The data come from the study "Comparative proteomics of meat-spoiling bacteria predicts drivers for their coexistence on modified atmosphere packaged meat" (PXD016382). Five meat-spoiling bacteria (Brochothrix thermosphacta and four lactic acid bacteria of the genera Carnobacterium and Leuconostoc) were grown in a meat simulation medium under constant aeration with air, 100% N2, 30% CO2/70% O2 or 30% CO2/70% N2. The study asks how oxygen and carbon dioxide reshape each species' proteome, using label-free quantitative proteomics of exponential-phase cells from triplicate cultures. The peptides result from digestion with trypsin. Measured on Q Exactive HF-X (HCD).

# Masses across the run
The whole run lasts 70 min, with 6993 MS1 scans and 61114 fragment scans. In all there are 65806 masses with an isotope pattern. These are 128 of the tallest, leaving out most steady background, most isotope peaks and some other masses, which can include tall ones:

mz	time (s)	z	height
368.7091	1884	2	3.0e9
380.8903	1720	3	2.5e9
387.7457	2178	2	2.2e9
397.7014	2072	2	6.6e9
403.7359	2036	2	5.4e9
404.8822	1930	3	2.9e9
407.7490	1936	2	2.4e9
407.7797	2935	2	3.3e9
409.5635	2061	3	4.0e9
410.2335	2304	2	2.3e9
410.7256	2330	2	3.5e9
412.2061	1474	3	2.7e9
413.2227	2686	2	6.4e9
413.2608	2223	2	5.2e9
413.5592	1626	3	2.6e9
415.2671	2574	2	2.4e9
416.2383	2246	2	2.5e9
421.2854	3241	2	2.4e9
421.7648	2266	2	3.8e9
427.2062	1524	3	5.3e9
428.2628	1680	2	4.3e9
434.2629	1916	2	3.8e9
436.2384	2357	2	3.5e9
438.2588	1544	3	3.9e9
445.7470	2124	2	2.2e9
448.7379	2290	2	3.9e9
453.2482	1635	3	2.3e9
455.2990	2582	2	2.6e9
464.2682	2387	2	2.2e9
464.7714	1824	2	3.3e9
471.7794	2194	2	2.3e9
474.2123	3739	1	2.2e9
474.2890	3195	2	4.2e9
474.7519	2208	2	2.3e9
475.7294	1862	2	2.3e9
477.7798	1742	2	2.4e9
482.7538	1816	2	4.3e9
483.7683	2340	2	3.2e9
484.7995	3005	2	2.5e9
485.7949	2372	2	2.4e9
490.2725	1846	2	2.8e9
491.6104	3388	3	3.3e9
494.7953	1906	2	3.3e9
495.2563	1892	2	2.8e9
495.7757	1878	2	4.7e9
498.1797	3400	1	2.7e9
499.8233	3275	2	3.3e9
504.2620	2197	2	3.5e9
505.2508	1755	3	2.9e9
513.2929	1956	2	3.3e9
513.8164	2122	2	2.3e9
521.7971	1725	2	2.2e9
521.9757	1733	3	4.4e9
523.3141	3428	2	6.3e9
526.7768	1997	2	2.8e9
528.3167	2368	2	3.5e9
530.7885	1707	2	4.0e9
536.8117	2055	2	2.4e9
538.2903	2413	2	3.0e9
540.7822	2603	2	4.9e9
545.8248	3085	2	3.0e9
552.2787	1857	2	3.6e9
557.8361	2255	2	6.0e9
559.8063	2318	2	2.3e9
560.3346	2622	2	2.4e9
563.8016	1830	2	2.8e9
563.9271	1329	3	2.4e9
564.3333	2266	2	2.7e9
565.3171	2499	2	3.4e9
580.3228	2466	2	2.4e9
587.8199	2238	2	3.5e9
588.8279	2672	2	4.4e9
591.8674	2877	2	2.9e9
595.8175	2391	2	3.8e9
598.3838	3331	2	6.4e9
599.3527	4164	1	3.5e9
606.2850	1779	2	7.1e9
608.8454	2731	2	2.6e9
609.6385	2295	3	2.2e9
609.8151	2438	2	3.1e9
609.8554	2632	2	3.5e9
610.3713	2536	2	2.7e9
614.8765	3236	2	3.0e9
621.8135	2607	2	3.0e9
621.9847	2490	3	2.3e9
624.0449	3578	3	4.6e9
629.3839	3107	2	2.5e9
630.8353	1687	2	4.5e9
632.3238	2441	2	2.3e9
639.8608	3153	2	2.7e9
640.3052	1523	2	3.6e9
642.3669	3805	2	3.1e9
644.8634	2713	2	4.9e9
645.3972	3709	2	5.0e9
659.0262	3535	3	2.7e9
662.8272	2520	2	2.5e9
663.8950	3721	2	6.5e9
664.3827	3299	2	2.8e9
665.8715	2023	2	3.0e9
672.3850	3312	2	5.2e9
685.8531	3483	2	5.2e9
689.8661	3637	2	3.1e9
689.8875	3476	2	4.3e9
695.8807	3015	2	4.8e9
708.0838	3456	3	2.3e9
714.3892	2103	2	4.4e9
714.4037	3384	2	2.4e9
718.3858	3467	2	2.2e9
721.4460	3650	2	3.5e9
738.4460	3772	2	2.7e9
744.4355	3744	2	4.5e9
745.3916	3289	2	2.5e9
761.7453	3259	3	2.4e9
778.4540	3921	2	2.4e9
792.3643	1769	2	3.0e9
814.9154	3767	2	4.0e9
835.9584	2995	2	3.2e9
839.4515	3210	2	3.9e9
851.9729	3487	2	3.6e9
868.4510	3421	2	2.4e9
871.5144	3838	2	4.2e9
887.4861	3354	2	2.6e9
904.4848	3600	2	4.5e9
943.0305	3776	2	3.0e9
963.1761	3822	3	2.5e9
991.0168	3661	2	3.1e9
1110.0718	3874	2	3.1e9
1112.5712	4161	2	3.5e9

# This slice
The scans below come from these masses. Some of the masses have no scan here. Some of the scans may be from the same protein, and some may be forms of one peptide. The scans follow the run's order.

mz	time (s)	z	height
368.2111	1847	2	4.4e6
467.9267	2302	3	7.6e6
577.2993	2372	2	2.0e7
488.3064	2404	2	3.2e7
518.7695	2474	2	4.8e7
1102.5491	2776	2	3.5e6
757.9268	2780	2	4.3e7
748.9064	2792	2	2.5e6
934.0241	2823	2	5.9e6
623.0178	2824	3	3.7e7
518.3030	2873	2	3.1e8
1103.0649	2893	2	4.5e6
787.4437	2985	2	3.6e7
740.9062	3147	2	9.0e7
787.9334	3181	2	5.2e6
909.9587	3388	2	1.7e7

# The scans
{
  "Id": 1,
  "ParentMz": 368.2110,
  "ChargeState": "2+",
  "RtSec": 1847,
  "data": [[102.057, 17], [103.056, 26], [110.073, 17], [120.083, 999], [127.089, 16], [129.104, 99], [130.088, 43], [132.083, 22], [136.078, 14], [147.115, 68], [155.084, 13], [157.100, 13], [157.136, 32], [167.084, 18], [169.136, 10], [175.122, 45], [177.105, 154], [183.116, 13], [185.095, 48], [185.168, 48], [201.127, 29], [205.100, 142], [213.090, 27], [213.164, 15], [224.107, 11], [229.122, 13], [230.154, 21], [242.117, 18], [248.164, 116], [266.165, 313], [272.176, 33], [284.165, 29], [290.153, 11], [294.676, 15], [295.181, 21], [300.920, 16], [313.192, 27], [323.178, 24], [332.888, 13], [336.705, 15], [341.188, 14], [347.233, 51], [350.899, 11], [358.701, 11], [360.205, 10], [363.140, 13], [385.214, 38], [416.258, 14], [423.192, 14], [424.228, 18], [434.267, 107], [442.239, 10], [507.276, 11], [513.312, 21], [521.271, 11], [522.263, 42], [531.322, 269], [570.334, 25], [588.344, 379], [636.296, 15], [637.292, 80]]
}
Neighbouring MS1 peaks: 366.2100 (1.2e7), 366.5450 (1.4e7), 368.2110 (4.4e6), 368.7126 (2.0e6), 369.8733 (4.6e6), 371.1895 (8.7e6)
Possible identities:
* FGPSVTK (confident)
Fragment assignments: immonium F (120.08), internal GP-28 (127.09), y1-18 (129.10), y1-17 (130.09), y1 (147.12), internal GP (155.08), internal PS-28 (157.10), internal PS-18 (167.08), a2 (177.11), internal VT-18 (183.12), internal PS (185.10), internal VT (201.13), b2 (205.10), internal GPS-18 (224.11), y2-18 (230.15), internal GPS (242.12), y2 (248.16), y5^2+ (266.17), internal PSV (284.17), y6^2+ (294.68), internal GPSV (341.19), y3 (347.23), internal PSVT (385.21), y4-18 (416.26), y4 (434.27), y5-18 (513.31), y5 (531.32), y6-18 (570.33), y6 (588.34)

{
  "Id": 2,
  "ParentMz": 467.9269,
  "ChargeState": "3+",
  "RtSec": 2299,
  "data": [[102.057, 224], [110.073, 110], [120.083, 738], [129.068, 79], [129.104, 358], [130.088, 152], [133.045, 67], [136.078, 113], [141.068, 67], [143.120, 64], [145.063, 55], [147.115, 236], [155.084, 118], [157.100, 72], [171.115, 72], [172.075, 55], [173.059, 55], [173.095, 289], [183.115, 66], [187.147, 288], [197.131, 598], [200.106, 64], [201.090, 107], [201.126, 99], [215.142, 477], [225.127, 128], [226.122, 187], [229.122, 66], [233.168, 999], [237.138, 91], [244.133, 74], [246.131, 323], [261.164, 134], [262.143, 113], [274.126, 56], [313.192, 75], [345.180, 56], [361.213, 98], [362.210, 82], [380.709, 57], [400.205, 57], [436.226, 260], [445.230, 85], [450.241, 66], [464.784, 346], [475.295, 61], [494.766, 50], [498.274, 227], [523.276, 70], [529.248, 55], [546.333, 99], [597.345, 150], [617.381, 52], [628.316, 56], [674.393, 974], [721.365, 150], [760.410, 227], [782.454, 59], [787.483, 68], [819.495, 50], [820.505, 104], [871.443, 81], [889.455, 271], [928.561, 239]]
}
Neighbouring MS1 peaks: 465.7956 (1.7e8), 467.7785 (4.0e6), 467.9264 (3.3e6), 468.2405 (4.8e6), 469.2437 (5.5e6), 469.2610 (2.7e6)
Possible identities:
* AEC(cam)LPGDKISALK (probable)
Fragment assignments: immonium E (102.06), y1-18 (129.10), y1-17 (130.09), immonium C(cam) (133.05), y1 (147.12), a2 (173.10), b2 (201.09), y4-17^2+ (201.13), y9^2+ (464.78), y9 (928.56)

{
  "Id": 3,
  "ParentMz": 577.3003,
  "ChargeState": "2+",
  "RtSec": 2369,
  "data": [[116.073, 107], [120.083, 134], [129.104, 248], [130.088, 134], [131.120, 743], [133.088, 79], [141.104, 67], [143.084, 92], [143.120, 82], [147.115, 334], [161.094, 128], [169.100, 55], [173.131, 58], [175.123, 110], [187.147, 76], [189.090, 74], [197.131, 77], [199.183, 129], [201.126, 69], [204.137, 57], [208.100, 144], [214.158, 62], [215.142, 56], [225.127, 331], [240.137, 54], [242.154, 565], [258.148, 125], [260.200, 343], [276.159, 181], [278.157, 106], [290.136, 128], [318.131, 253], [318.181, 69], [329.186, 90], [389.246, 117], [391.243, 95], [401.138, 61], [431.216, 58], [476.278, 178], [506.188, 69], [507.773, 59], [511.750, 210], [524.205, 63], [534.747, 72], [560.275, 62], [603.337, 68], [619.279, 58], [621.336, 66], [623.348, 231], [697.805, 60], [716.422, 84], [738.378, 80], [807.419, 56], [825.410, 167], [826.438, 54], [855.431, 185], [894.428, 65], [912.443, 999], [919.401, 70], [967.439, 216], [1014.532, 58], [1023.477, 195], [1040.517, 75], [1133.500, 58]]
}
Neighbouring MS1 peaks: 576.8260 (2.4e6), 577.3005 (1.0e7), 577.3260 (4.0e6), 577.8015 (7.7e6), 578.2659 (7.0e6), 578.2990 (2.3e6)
Possible identities:
* LQSSDFSIEK (confident)
Fragment assignments: immonium F (120.08), y1-18 (129.10), y1-17 (130.09), y1 (147.12), internal SI-28 (173.13), internal SI (201.13), a2 (214.16), b2-17 (225.13), b2 (242.15), y2-18 (258.15), y2 (276.16), b3 (329.19), y3 (389.25), y4 (476.28), y9-18^2+ (511.75), y5 (623.35), y6 (738.38), y7 (825.41), y8-18 (894.43), y8 (912.44), y9-17 (1023.48)

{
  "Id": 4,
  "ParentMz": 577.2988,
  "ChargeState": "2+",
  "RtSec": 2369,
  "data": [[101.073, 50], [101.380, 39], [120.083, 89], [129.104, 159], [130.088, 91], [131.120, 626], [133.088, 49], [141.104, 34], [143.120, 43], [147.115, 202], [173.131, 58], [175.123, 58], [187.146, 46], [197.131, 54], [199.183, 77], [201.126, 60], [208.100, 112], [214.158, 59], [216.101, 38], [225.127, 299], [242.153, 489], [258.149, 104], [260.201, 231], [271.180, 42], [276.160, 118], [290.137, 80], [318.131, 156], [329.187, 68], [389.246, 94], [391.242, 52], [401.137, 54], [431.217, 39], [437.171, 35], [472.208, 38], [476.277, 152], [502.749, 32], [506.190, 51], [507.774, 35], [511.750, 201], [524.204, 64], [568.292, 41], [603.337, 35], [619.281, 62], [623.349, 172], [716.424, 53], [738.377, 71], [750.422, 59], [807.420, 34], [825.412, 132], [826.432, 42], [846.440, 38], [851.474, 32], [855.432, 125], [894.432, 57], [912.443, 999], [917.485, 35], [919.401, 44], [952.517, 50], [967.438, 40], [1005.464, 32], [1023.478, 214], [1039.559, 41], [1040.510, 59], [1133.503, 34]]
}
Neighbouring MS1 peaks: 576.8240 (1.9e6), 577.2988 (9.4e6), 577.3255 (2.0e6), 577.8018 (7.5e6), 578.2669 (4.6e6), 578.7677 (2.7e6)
Same precursor as scan 3 and at about the same time. The peaks in common include scan 3's y1, y2, y3, y4, y5, y6, y7 and y8.
Possible identities:
* LQSSDFSIEK (confident)
Fragment assignments: immonium Q (101.07), immonium F (120.08), y1-18 (129.10), y1-17 (130.09), y1 (147.12), internal SI-28 (173.13), internal SI (201.13), a2 (214.16), internal QS (216.10), b2-17 (225.13), b2 (242.15), y2-18 (258.15), y2 (276.16), b3 (329.19), y3 (389.25), internal SSDF (437.17), y4 (476.28), y9-18^2+ (511.75), precursor-18^2+ (568.29), y5 (623.35), y6 (738.38), y7 (825.41), y8-18 (894.43), y8 (912.44), y9-17 (1023.48), y9 (1040.51)

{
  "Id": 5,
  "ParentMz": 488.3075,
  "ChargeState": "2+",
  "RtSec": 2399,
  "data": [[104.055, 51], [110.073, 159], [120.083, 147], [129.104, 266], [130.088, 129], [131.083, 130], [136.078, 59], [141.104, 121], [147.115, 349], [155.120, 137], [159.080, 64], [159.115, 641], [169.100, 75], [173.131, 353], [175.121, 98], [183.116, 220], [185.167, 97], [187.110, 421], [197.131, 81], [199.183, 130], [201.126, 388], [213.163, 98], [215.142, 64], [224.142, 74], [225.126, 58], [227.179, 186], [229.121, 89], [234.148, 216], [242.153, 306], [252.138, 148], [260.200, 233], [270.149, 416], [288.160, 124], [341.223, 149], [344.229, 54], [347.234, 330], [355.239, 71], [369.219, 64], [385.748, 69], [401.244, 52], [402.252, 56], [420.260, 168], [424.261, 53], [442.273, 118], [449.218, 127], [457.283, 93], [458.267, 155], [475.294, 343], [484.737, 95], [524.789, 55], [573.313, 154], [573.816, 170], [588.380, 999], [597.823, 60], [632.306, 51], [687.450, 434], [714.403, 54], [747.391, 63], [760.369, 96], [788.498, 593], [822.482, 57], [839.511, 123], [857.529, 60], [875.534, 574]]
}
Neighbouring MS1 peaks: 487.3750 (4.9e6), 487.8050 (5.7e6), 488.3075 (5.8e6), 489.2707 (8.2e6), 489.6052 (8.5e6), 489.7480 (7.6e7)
Possible identities:
* VSTVIQLSK isolated at M+1 (confident)
Fragment assignments: y1-18 (129.10), y1-17 (130.09), y1 (147.12), a2 (159.12), b2-18 (169.10), internal TV-28 (173.13), internal TV-18 (183.12), internal VI-28 (185.17), b2 (187.11), internal TV (201.13), internal VI (213.16), y2 (234.15), internal IQ (242.15), b3-18 (270.15), b3 (288.16), internal VIQ (341.22), y6^2+ (344.23), y3 (347.23), internal IQL (355.24), b4-18 (369.22), y7-18^2+ (385.75), internal STVI (401.24), internal TVIQ (442.27), y4-18 (457.28), y4-17 (458.27), y4 (475.29), y5 (588.38), y6 (687.45), y7 (788.50), y8-18 (857.53), y8 (875.53)

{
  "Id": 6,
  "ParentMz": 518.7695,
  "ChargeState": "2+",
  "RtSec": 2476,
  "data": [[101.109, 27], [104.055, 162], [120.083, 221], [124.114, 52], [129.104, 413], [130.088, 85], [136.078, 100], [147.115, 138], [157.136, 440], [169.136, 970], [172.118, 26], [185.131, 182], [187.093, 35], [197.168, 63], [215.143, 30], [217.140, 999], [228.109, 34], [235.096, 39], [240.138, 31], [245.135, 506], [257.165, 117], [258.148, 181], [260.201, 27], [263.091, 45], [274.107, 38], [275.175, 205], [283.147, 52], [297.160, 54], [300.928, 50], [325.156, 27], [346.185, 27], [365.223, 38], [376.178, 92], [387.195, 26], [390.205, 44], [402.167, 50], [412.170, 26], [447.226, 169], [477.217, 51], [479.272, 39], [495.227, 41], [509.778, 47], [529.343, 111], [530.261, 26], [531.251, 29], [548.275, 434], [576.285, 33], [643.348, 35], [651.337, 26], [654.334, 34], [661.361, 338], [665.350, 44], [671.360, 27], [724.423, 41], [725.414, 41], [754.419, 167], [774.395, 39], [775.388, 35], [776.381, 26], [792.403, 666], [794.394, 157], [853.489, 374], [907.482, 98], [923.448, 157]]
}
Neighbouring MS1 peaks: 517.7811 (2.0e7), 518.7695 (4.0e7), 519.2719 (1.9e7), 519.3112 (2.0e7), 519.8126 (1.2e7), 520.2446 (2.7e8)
Possible identities:
* LMMLTGDQK (confident)
Fragment assignments: immonium K (101.11), immonium M (104.06), y1-18 (129.10), y1-17 (130.09), y1 (147.12), internal LT (215.14), a2 (217.14), internal MM-28 (235.10), b2 (245.14), y2-18 (257.17), y2-17 (258.15), internal MM (263.09), internal TGD (274.11), y2 (275.18), internal MLT (346.19), b3 (376.18), internal LTGD (387.20), y3 (390.21), internal TGDQ (402.17), y4 (447.23), y5-18 (530.26), y5-17 (531.25), y5 (548.28), y6-18 (643.35), y6 (661.36), y7-18 (774.40), y7 (792.40), y8 (923.45)
Apparently also in the isolation window: KIEWNFAK (2+, m/z 518.29): y3 (365.22), y5 (665.35), b5 (671.36), y6 (794.39), y7 (907.48)

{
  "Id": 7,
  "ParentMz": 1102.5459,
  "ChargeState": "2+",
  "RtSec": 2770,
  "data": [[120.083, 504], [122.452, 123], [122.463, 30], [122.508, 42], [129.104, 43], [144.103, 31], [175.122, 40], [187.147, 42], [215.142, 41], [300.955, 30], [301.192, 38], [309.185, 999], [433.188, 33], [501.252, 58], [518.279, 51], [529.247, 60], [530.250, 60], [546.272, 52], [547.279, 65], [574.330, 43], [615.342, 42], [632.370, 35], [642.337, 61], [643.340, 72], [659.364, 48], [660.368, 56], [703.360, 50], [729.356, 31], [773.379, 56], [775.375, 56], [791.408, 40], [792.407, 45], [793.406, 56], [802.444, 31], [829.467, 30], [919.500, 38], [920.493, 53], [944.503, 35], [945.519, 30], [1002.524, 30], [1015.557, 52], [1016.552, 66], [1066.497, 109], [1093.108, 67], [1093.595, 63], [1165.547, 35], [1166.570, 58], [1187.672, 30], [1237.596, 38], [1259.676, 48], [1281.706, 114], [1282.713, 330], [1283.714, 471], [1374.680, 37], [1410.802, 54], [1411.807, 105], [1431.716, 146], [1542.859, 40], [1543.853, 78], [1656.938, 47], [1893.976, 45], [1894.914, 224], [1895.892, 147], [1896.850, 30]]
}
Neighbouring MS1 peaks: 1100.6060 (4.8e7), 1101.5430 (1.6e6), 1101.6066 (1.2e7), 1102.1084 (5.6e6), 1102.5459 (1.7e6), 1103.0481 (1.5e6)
Possible identities:
* ASGIEESVGN(deam)GVTAEVEGQEIK (probable)
Fragment assignments: y1-18 (129.10), y5 (574.33), y6 (703.36), b8 (773.38), y7 (802.44), y9 (1002.52), y12 (1259.68), y13 (1374.68), y14 (1431.72)

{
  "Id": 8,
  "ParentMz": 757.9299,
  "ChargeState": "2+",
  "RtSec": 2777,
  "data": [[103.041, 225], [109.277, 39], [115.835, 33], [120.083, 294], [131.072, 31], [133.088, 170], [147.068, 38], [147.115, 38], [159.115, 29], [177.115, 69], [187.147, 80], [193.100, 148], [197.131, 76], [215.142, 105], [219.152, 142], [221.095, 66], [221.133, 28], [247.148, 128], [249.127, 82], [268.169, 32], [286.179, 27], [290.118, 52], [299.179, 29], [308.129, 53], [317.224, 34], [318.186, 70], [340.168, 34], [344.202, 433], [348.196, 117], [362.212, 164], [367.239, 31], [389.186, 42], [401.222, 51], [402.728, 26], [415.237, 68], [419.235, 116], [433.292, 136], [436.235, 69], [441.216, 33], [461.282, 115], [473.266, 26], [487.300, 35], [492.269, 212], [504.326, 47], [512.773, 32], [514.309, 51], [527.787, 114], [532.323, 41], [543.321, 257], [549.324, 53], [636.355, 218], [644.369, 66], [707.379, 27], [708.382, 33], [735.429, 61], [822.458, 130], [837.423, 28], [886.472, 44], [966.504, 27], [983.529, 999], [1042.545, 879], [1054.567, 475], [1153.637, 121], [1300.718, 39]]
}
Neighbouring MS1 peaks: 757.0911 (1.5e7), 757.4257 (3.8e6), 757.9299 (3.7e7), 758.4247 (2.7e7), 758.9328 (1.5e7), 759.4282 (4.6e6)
Possible identities:
* LTFVAPNQTPEGIK (probable)
Fragment assignments: immonium F (120.08), y1 (147.12), a2 (187.15), b2-18 (197.13), b2 (215.14), internal FV-28 (219.15), internal TF-28 (221.13), internal FV (247.15), internal TF (249.13), internal VAP (268.17), y3 (317.22), internal FVA (318.19), internal PNQ (340.17), b3-18 (344.20), internal TFV (348.20), b3 (362.21), internal FVAP (415.24), internal TFVA (419.24), internal PNQT (441.22), b4 (461.28), y9^2+ (492.27), a5 (504.33), b5-18 (514.31), y10^2+ (527.79), b5 (532.32), y5 (543.32), y6 (644.37), y8 (886.47), y9-17 (966.50), y9 (983.53), y10 (1054.57), y11 (1153.64), y12 (1300.72)

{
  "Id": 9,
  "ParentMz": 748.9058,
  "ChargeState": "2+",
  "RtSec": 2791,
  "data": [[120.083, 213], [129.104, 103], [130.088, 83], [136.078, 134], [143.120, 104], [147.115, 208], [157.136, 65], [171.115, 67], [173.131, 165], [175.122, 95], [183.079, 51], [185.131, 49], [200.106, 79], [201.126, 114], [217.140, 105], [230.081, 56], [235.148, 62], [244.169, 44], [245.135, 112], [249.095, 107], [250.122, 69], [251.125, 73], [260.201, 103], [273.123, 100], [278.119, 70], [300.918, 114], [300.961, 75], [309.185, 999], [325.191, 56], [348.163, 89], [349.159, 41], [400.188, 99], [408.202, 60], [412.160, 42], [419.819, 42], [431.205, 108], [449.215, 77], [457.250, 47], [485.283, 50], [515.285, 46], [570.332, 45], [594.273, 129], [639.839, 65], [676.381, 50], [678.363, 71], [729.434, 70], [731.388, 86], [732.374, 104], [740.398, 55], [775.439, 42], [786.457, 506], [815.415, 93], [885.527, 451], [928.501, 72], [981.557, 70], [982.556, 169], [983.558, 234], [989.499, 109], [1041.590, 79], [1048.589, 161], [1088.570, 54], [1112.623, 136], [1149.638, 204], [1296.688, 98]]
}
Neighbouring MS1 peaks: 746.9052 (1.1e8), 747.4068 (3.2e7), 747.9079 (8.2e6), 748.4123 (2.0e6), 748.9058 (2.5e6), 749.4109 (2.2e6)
Possible identities:
* SLM(ox)TYVGNQNLLK (confident)
Fragment assignments: y1-18 (129.10), y1-17 (130.09), immonium Y (136.08), y1 (147.12), a2 (173.13), b2 (201.13), y2 (260.20), b3 (348.16), internal M(ox)TY (412.16), b4-18 (431.21), b4 (449.22), b5-18 (594.27), y11-18^2+ (639.84), y6 (729.43), y7 (786.46), y8 (885.53), y9 (1048.59), y10 (1149.64), y11 (1296.69)

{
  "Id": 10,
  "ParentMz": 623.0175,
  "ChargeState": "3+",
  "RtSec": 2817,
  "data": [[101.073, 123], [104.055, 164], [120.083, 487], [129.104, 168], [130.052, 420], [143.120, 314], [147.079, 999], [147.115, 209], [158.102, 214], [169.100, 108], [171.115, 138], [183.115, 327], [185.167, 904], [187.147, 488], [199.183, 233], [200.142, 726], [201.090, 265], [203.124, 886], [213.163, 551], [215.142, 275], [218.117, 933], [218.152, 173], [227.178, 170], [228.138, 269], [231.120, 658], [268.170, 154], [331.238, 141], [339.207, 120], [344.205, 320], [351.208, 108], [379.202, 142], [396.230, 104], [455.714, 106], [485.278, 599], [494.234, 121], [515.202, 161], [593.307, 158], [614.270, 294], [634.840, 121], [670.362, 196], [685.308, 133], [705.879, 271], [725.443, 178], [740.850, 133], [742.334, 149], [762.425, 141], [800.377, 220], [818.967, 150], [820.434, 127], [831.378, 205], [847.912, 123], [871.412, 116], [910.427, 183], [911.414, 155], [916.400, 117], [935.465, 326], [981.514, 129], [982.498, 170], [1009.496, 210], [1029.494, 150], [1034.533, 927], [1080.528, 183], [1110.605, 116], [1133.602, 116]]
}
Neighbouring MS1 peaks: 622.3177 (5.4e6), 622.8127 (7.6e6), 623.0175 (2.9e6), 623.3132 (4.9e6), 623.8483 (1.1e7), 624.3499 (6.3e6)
Possible identities:
* MVLLAASAEQQSGHILAK (confident)
Fragment assignments: immonium Q (101.07), immonium M (104.06), y1-18 (129.10), y1 (147.12), y2-18 (200.14), a2 (203.12), y2 (218.15), b2 (231.12), y3 (331.24), b3 (344.21), y12^2+ (634.84), y13^2+ (670.36), y14^2+ (705.88), y7 (725.44), y15^2+ (762.43), y16^2+ (818.97), y10 (1110.61)
Apparently also in the isolation window: IVVDNIVMSEK (2+, m/z 623.85): b2 (213.16), y4 (494.23), y5 (593.31), y7 (820.43), y8 (935.47), y9 (1034.53), y10 (1133.60)

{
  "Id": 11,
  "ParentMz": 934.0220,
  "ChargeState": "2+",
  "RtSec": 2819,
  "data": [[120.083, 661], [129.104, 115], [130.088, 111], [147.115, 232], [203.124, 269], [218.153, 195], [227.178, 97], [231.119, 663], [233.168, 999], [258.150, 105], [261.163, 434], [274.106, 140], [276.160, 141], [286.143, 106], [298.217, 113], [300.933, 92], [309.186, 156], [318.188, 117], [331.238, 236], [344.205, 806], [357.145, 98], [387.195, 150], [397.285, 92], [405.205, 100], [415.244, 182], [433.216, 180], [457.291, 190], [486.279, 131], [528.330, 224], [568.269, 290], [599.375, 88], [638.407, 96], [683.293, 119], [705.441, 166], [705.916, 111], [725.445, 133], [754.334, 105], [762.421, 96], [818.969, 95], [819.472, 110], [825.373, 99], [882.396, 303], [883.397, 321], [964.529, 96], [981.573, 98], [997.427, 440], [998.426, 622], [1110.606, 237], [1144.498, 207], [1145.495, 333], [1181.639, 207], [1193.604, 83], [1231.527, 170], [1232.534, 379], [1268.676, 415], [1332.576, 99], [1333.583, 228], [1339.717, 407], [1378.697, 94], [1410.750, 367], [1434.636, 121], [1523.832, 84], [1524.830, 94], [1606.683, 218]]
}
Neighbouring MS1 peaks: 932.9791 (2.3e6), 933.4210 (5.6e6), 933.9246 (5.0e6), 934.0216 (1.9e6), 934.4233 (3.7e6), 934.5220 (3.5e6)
The same neutral mass as scan 10, in a different charge state and at about the same time. Shared peaks include scan 10's b3, y1, y2, y3, y7, y10, y15^2+ and y16^2+.
Possible identities:
* MVLLAASAEQQSGHILAK (confident)
Fragment assignments: y1-18 (129.10), y1-17 (130.09), y1 (147.12), a2 (203.12), y2 (218.15), b2 (231.12), internal LLA (298.22), y3 (331.24), b3 (344.21), internal VLLA (397.29), b4 (457.29), b5 (528.33), y6 (638.41), y7 (725.45), y15^2+ (762.42), y16^2+ (818.97), y16^2+ isotope (819.47), y9-17 (964.53), y10 (1110.61), y11 (1181.64), y12 (1268.68), y13 (1339.72), y14 (1410.75), y15 (1523.83), y15 isotope (1524.83)

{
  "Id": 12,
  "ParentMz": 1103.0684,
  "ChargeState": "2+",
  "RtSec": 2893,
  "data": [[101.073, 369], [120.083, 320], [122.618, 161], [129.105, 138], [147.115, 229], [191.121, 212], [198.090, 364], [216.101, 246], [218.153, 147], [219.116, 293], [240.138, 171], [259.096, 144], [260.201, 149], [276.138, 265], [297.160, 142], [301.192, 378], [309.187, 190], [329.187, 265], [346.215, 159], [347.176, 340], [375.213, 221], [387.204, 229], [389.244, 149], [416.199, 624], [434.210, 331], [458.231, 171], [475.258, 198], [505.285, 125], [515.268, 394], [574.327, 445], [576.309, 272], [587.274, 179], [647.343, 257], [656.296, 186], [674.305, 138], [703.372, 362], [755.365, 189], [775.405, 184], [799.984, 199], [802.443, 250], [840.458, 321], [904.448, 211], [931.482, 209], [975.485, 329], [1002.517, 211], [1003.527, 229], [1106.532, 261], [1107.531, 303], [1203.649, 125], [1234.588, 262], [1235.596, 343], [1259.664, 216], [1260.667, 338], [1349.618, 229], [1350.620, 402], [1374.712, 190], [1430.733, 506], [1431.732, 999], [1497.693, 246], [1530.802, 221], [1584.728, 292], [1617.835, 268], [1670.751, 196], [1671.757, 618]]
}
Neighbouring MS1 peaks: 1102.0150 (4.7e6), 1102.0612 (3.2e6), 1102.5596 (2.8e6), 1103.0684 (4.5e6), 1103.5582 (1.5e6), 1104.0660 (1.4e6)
Possible identities:
* ASGIEESVGN(deam)GVTAEVEGQEIK isolated at M+1 (likely)
* ASGIEESVGNGVTAEVEGQEIK isolated at M+2 (unlikely)
The 1 Da shift has two readings: isotope or deamidation.
Fragment assignments, assuming the first: immonium Q (101.07), y1-18 (129.11), y1 (147.12), b3-18 (198.09), b3 (216.10), y2 (260.20), a4 (301.19), b4 (329.19), y3 (389.24), b5 (458.23), y5 (574.33), b6 (587.27), b7-18 (656.30), b7 (674.31), y6 (703.37), b8-18 (755.37), y7 (802.44), y8 (931.48), y9 (1002.52), y9 isotope (1003.53), y12 (1259.66), y12 isotope (1260.67), b18-17 (1670.75), b18-17 isotope (1671.76)

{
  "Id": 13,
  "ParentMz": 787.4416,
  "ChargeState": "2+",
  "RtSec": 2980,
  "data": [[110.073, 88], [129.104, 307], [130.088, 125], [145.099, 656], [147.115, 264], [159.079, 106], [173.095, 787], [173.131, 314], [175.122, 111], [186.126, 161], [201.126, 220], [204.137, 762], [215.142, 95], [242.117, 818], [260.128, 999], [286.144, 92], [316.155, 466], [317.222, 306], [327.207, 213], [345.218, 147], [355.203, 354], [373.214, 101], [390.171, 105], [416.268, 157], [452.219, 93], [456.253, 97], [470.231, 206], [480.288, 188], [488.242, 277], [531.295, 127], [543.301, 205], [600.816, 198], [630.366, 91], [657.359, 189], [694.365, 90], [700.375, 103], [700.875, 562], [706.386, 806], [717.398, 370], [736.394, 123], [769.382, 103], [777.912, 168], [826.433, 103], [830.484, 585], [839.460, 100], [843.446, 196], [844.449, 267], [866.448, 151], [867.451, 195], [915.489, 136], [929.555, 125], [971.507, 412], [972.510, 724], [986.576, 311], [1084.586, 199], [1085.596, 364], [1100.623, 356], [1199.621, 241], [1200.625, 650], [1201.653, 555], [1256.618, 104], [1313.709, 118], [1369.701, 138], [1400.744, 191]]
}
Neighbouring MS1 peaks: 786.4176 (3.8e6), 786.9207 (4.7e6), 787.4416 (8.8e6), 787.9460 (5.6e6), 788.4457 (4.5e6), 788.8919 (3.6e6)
Possible identities:
* TGTLTNGVLSVDQIR (confident)
Fragment assignments: b2 (159.08), y1 (175.12), b3-18 (242.12), b3 (260.13), a4 (345.22), b4-18 (355.20), b4 (373.21), y3 (416.27), b5-18 (456.25), y4 (531.30), y5 (630.37), y6-17 (700.38), y6 (717.40), y7 (830.48), y8 (929.56), y9 (986.58), y10 (1100.62)

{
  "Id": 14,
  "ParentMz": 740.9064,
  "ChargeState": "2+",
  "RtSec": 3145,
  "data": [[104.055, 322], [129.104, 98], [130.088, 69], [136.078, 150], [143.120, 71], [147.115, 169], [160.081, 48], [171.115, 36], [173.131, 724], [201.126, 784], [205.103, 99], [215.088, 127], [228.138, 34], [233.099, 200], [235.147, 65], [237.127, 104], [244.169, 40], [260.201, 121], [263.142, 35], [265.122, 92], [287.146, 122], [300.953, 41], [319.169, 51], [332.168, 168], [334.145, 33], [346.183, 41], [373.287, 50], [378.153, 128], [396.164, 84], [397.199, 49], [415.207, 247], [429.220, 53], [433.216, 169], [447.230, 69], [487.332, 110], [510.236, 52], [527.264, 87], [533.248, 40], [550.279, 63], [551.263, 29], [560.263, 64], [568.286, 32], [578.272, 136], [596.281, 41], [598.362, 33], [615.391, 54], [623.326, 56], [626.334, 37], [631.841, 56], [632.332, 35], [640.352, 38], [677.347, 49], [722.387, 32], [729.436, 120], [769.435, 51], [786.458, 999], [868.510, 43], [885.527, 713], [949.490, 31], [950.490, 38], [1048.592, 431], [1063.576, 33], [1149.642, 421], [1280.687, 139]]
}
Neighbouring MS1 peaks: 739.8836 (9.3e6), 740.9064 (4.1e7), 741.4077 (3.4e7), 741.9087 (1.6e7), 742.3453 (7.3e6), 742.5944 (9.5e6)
Compared with scan 9, the neutral mass is about 16.00 Da lighter. Recurring here: that scan's b2, y1, y2, y6, y7, y8, y9 and y10. Shifted by that mass: that scan's b3 to 332.17, b4 to 433.22, y11 to 1280.69.
Possible identities:
* SLMTYVGNQNLLK (confident)
Fragment assignments: immonium M (104.06), y1-18 (129.10), y1-17 (130.09), immonium Y (136.08), y1 (147.12), a2 (173.13), b2 (201.13), internal MT-28 (205.10), internal MT-18 (215.09), internal NL (228.14), internal MT (233.10), internal YV-28 (235.15), internal TY-28 (237.13), y2 (260.20), internal YV (263.14), internal TY (265.12), b3 (332.17), internal LMT (346.18), y3 (373.29), internal MTY-18 (378.15), internal MTY (396.16), b4-18 (415.21), b4 (433.22), y4 (487.33), a5 (568.29), b5-18 (578.27), b5 (596.28), y5-17 (598.36), y5 (615.39), y11-18^2+ (631.84), y11-17^2+ (632.33), b6-18 (677.35), y6 (729.44), y7-17 (769.44), y7 (786.46), y8 (885.53), y9 (1048.59), y10 (1149.64), y11 (1280.69)

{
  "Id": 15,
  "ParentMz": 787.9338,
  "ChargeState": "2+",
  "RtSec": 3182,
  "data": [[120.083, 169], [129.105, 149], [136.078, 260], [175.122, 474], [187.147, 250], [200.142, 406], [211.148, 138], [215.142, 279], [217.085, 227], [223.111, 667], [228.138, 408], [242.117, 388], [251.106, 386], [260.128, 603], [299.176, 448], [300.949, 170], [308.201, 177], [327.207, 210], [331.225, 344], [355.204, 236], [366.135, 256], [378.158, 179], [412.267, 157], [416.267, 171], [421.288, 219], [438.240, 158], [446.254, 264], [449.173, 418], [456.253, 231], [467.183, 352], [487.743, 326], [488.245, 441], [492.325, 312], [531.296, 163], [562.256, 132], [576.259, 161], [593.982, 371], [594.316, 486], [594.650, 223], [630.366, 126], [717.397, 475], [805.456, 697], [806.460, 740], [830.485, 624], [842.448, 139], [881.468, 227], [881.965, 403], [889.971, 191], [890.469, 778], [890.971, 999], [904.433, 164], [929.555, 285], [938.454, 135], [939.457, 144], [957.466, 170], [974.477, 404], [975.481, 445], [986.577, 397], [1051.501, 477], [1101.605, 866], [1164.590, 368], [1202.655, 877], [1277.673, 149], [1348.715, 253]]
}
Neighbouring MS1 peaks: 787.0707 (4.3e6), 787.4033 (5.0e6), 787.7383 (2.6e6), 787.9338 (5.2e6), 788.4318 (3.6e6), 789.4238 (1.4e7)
Relative to scan 13, the neutral mass is about 0.98 Da heavier. The peaks in common include scan 13's y1, y3, y4, y5, y6, y7, y8 and y9. Moved by the same mass: scan 13's y10 to 1101.61.
Possible identities:
* TGTLTN(deam)GVLSVDQIR (confident)
Fragment assignments: y1 (175.12), b3-18 (242.12), b3 (260.13), b4-18 (355.20), y3 (416.27), b5-18 (456.25), y4 (531.30), y5 (630.37), y6 (717.40), y7 (830.49), y8 (929.56), y9 (986.58), y10 (1101.61), y11 (1202.66)

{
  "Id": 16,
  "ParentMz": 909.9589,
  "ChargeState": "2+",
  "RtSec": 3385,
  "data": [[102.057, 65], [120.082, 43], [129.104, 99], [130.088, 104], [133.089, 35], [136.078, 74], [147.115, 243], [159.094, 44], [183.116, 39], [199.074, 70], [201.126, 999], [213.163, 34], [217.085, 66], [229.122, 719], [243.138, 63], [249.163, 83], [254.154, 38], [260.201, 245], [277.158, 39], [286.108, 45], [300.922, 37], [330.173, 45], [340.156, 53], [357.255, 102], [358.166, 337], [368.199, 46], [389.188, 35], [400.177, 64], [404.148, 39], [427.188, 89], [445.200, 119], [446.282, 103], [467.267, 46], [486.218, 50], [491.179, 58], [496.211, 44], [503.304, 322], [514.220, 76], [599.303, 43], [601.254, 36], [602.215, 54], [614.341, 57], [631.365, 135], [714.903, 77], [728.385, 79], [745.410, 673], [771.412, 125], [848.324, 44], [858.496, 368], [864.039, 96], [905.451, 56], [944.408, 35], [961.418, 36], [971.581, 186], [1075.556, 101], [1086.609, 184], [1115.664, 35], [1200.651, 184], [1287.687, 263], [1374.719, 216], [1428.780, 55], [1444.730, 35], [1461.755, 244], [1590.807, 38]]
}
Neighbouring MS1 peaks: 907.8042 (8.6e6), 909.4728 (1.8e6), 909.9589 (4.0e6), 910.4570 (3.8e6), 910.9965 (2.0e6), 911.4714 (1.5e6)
Possible identities:
* DLESSSNDLINQGWLK (confident)
Fragment assignments: immonium E (102.06), y1-18 (129.10), y1-17 (130.09), y1 (147.12), immonium W (159.09), internal ES-18 (199.07), a2 (201.13), internal ES (217.09), b2 (229.12), internal LE (243.14), y2 (260.20), a3 (330.17), b3-18 (340.16), b3 (358.17), internal SSND (404.15), b4-18 (427.19), b4 (445.20), y3 (446.28), internal NQGW (486.22), y4 (503.30), b5-18 (514.22), b6-18 (601.25), y5-17 (614.34), y5 (631.37), y6-17 (728.39), y6 (745.41), y7 (858.50), b9 (961.42), y8 (971.58), y9 (1086.61), y10 (1200.65), y11 (1287.69), y12 (1374.72), y13-17 (1444.73), y13 (1461.76), y14 (1590.81)

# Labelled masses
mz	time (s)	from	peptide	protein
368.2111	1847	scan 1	FGPSVTK	AI-2E family transporter (A0AAW8RGZ7)
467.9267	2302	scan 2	AEC(cam)LPGDKISALK	cadA
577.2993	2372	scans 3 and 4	LQSSDFSIEK	AI-2E family transporter (A0AAW8RGZ7)
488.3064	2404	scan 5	VSTVIQLSK isolated at M+1	cadA
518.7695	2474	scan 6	LMMLTGDQK	cadA
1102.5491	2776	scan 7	ASGIEESVGN(deam)GVTAEVEGQEIK	cadA
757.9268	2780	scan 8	LTFVAPNQTPEGIK	cadA
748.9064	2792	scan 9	SLM(ox)TYVGNQNLLK	cadA
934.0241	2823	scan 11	MVLLAASAEQQSGHILAK	cadA
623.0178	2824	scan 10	MVLLAASAEQQSGHILAK	cadA
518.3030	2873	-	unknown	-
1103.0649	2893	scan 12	ASGIEESVGN(deam)GVTAEVEGQEIK isolated at M+1 (uncertain)	cadA
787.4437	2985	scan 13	TGTLTNGVLSVDQIR	cadA
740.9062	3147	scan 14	SLMTYVGNQNLLK	cadA
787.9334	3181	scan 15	TGTLTN(deam)GVLSVDQIR	cadA
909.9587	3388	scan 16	DLESSSNDLINQGWLK	AI-2E family transporter (A0AAW8RGZ7)

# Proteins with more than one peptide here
- Scans 1, 3, 4 and 16: 3 peptides of AI-2E family transporter (MX635_13755, A0AAW8RGZ7). These scans cover residues 114-129, 137-146 and 190-196 of its 370 residues.
- Scans 2, 5, 6, 7, 8, 9, 10, 11, 12, 13, 14 and 15: 8 peptides of Cd(2+)-exporting ATPase (cadA, A0A7Z8CZW0). These scans cover residues 306-320, 330-382, 386-399, 440-448, 465-477 and 532-540 of its 602 residues.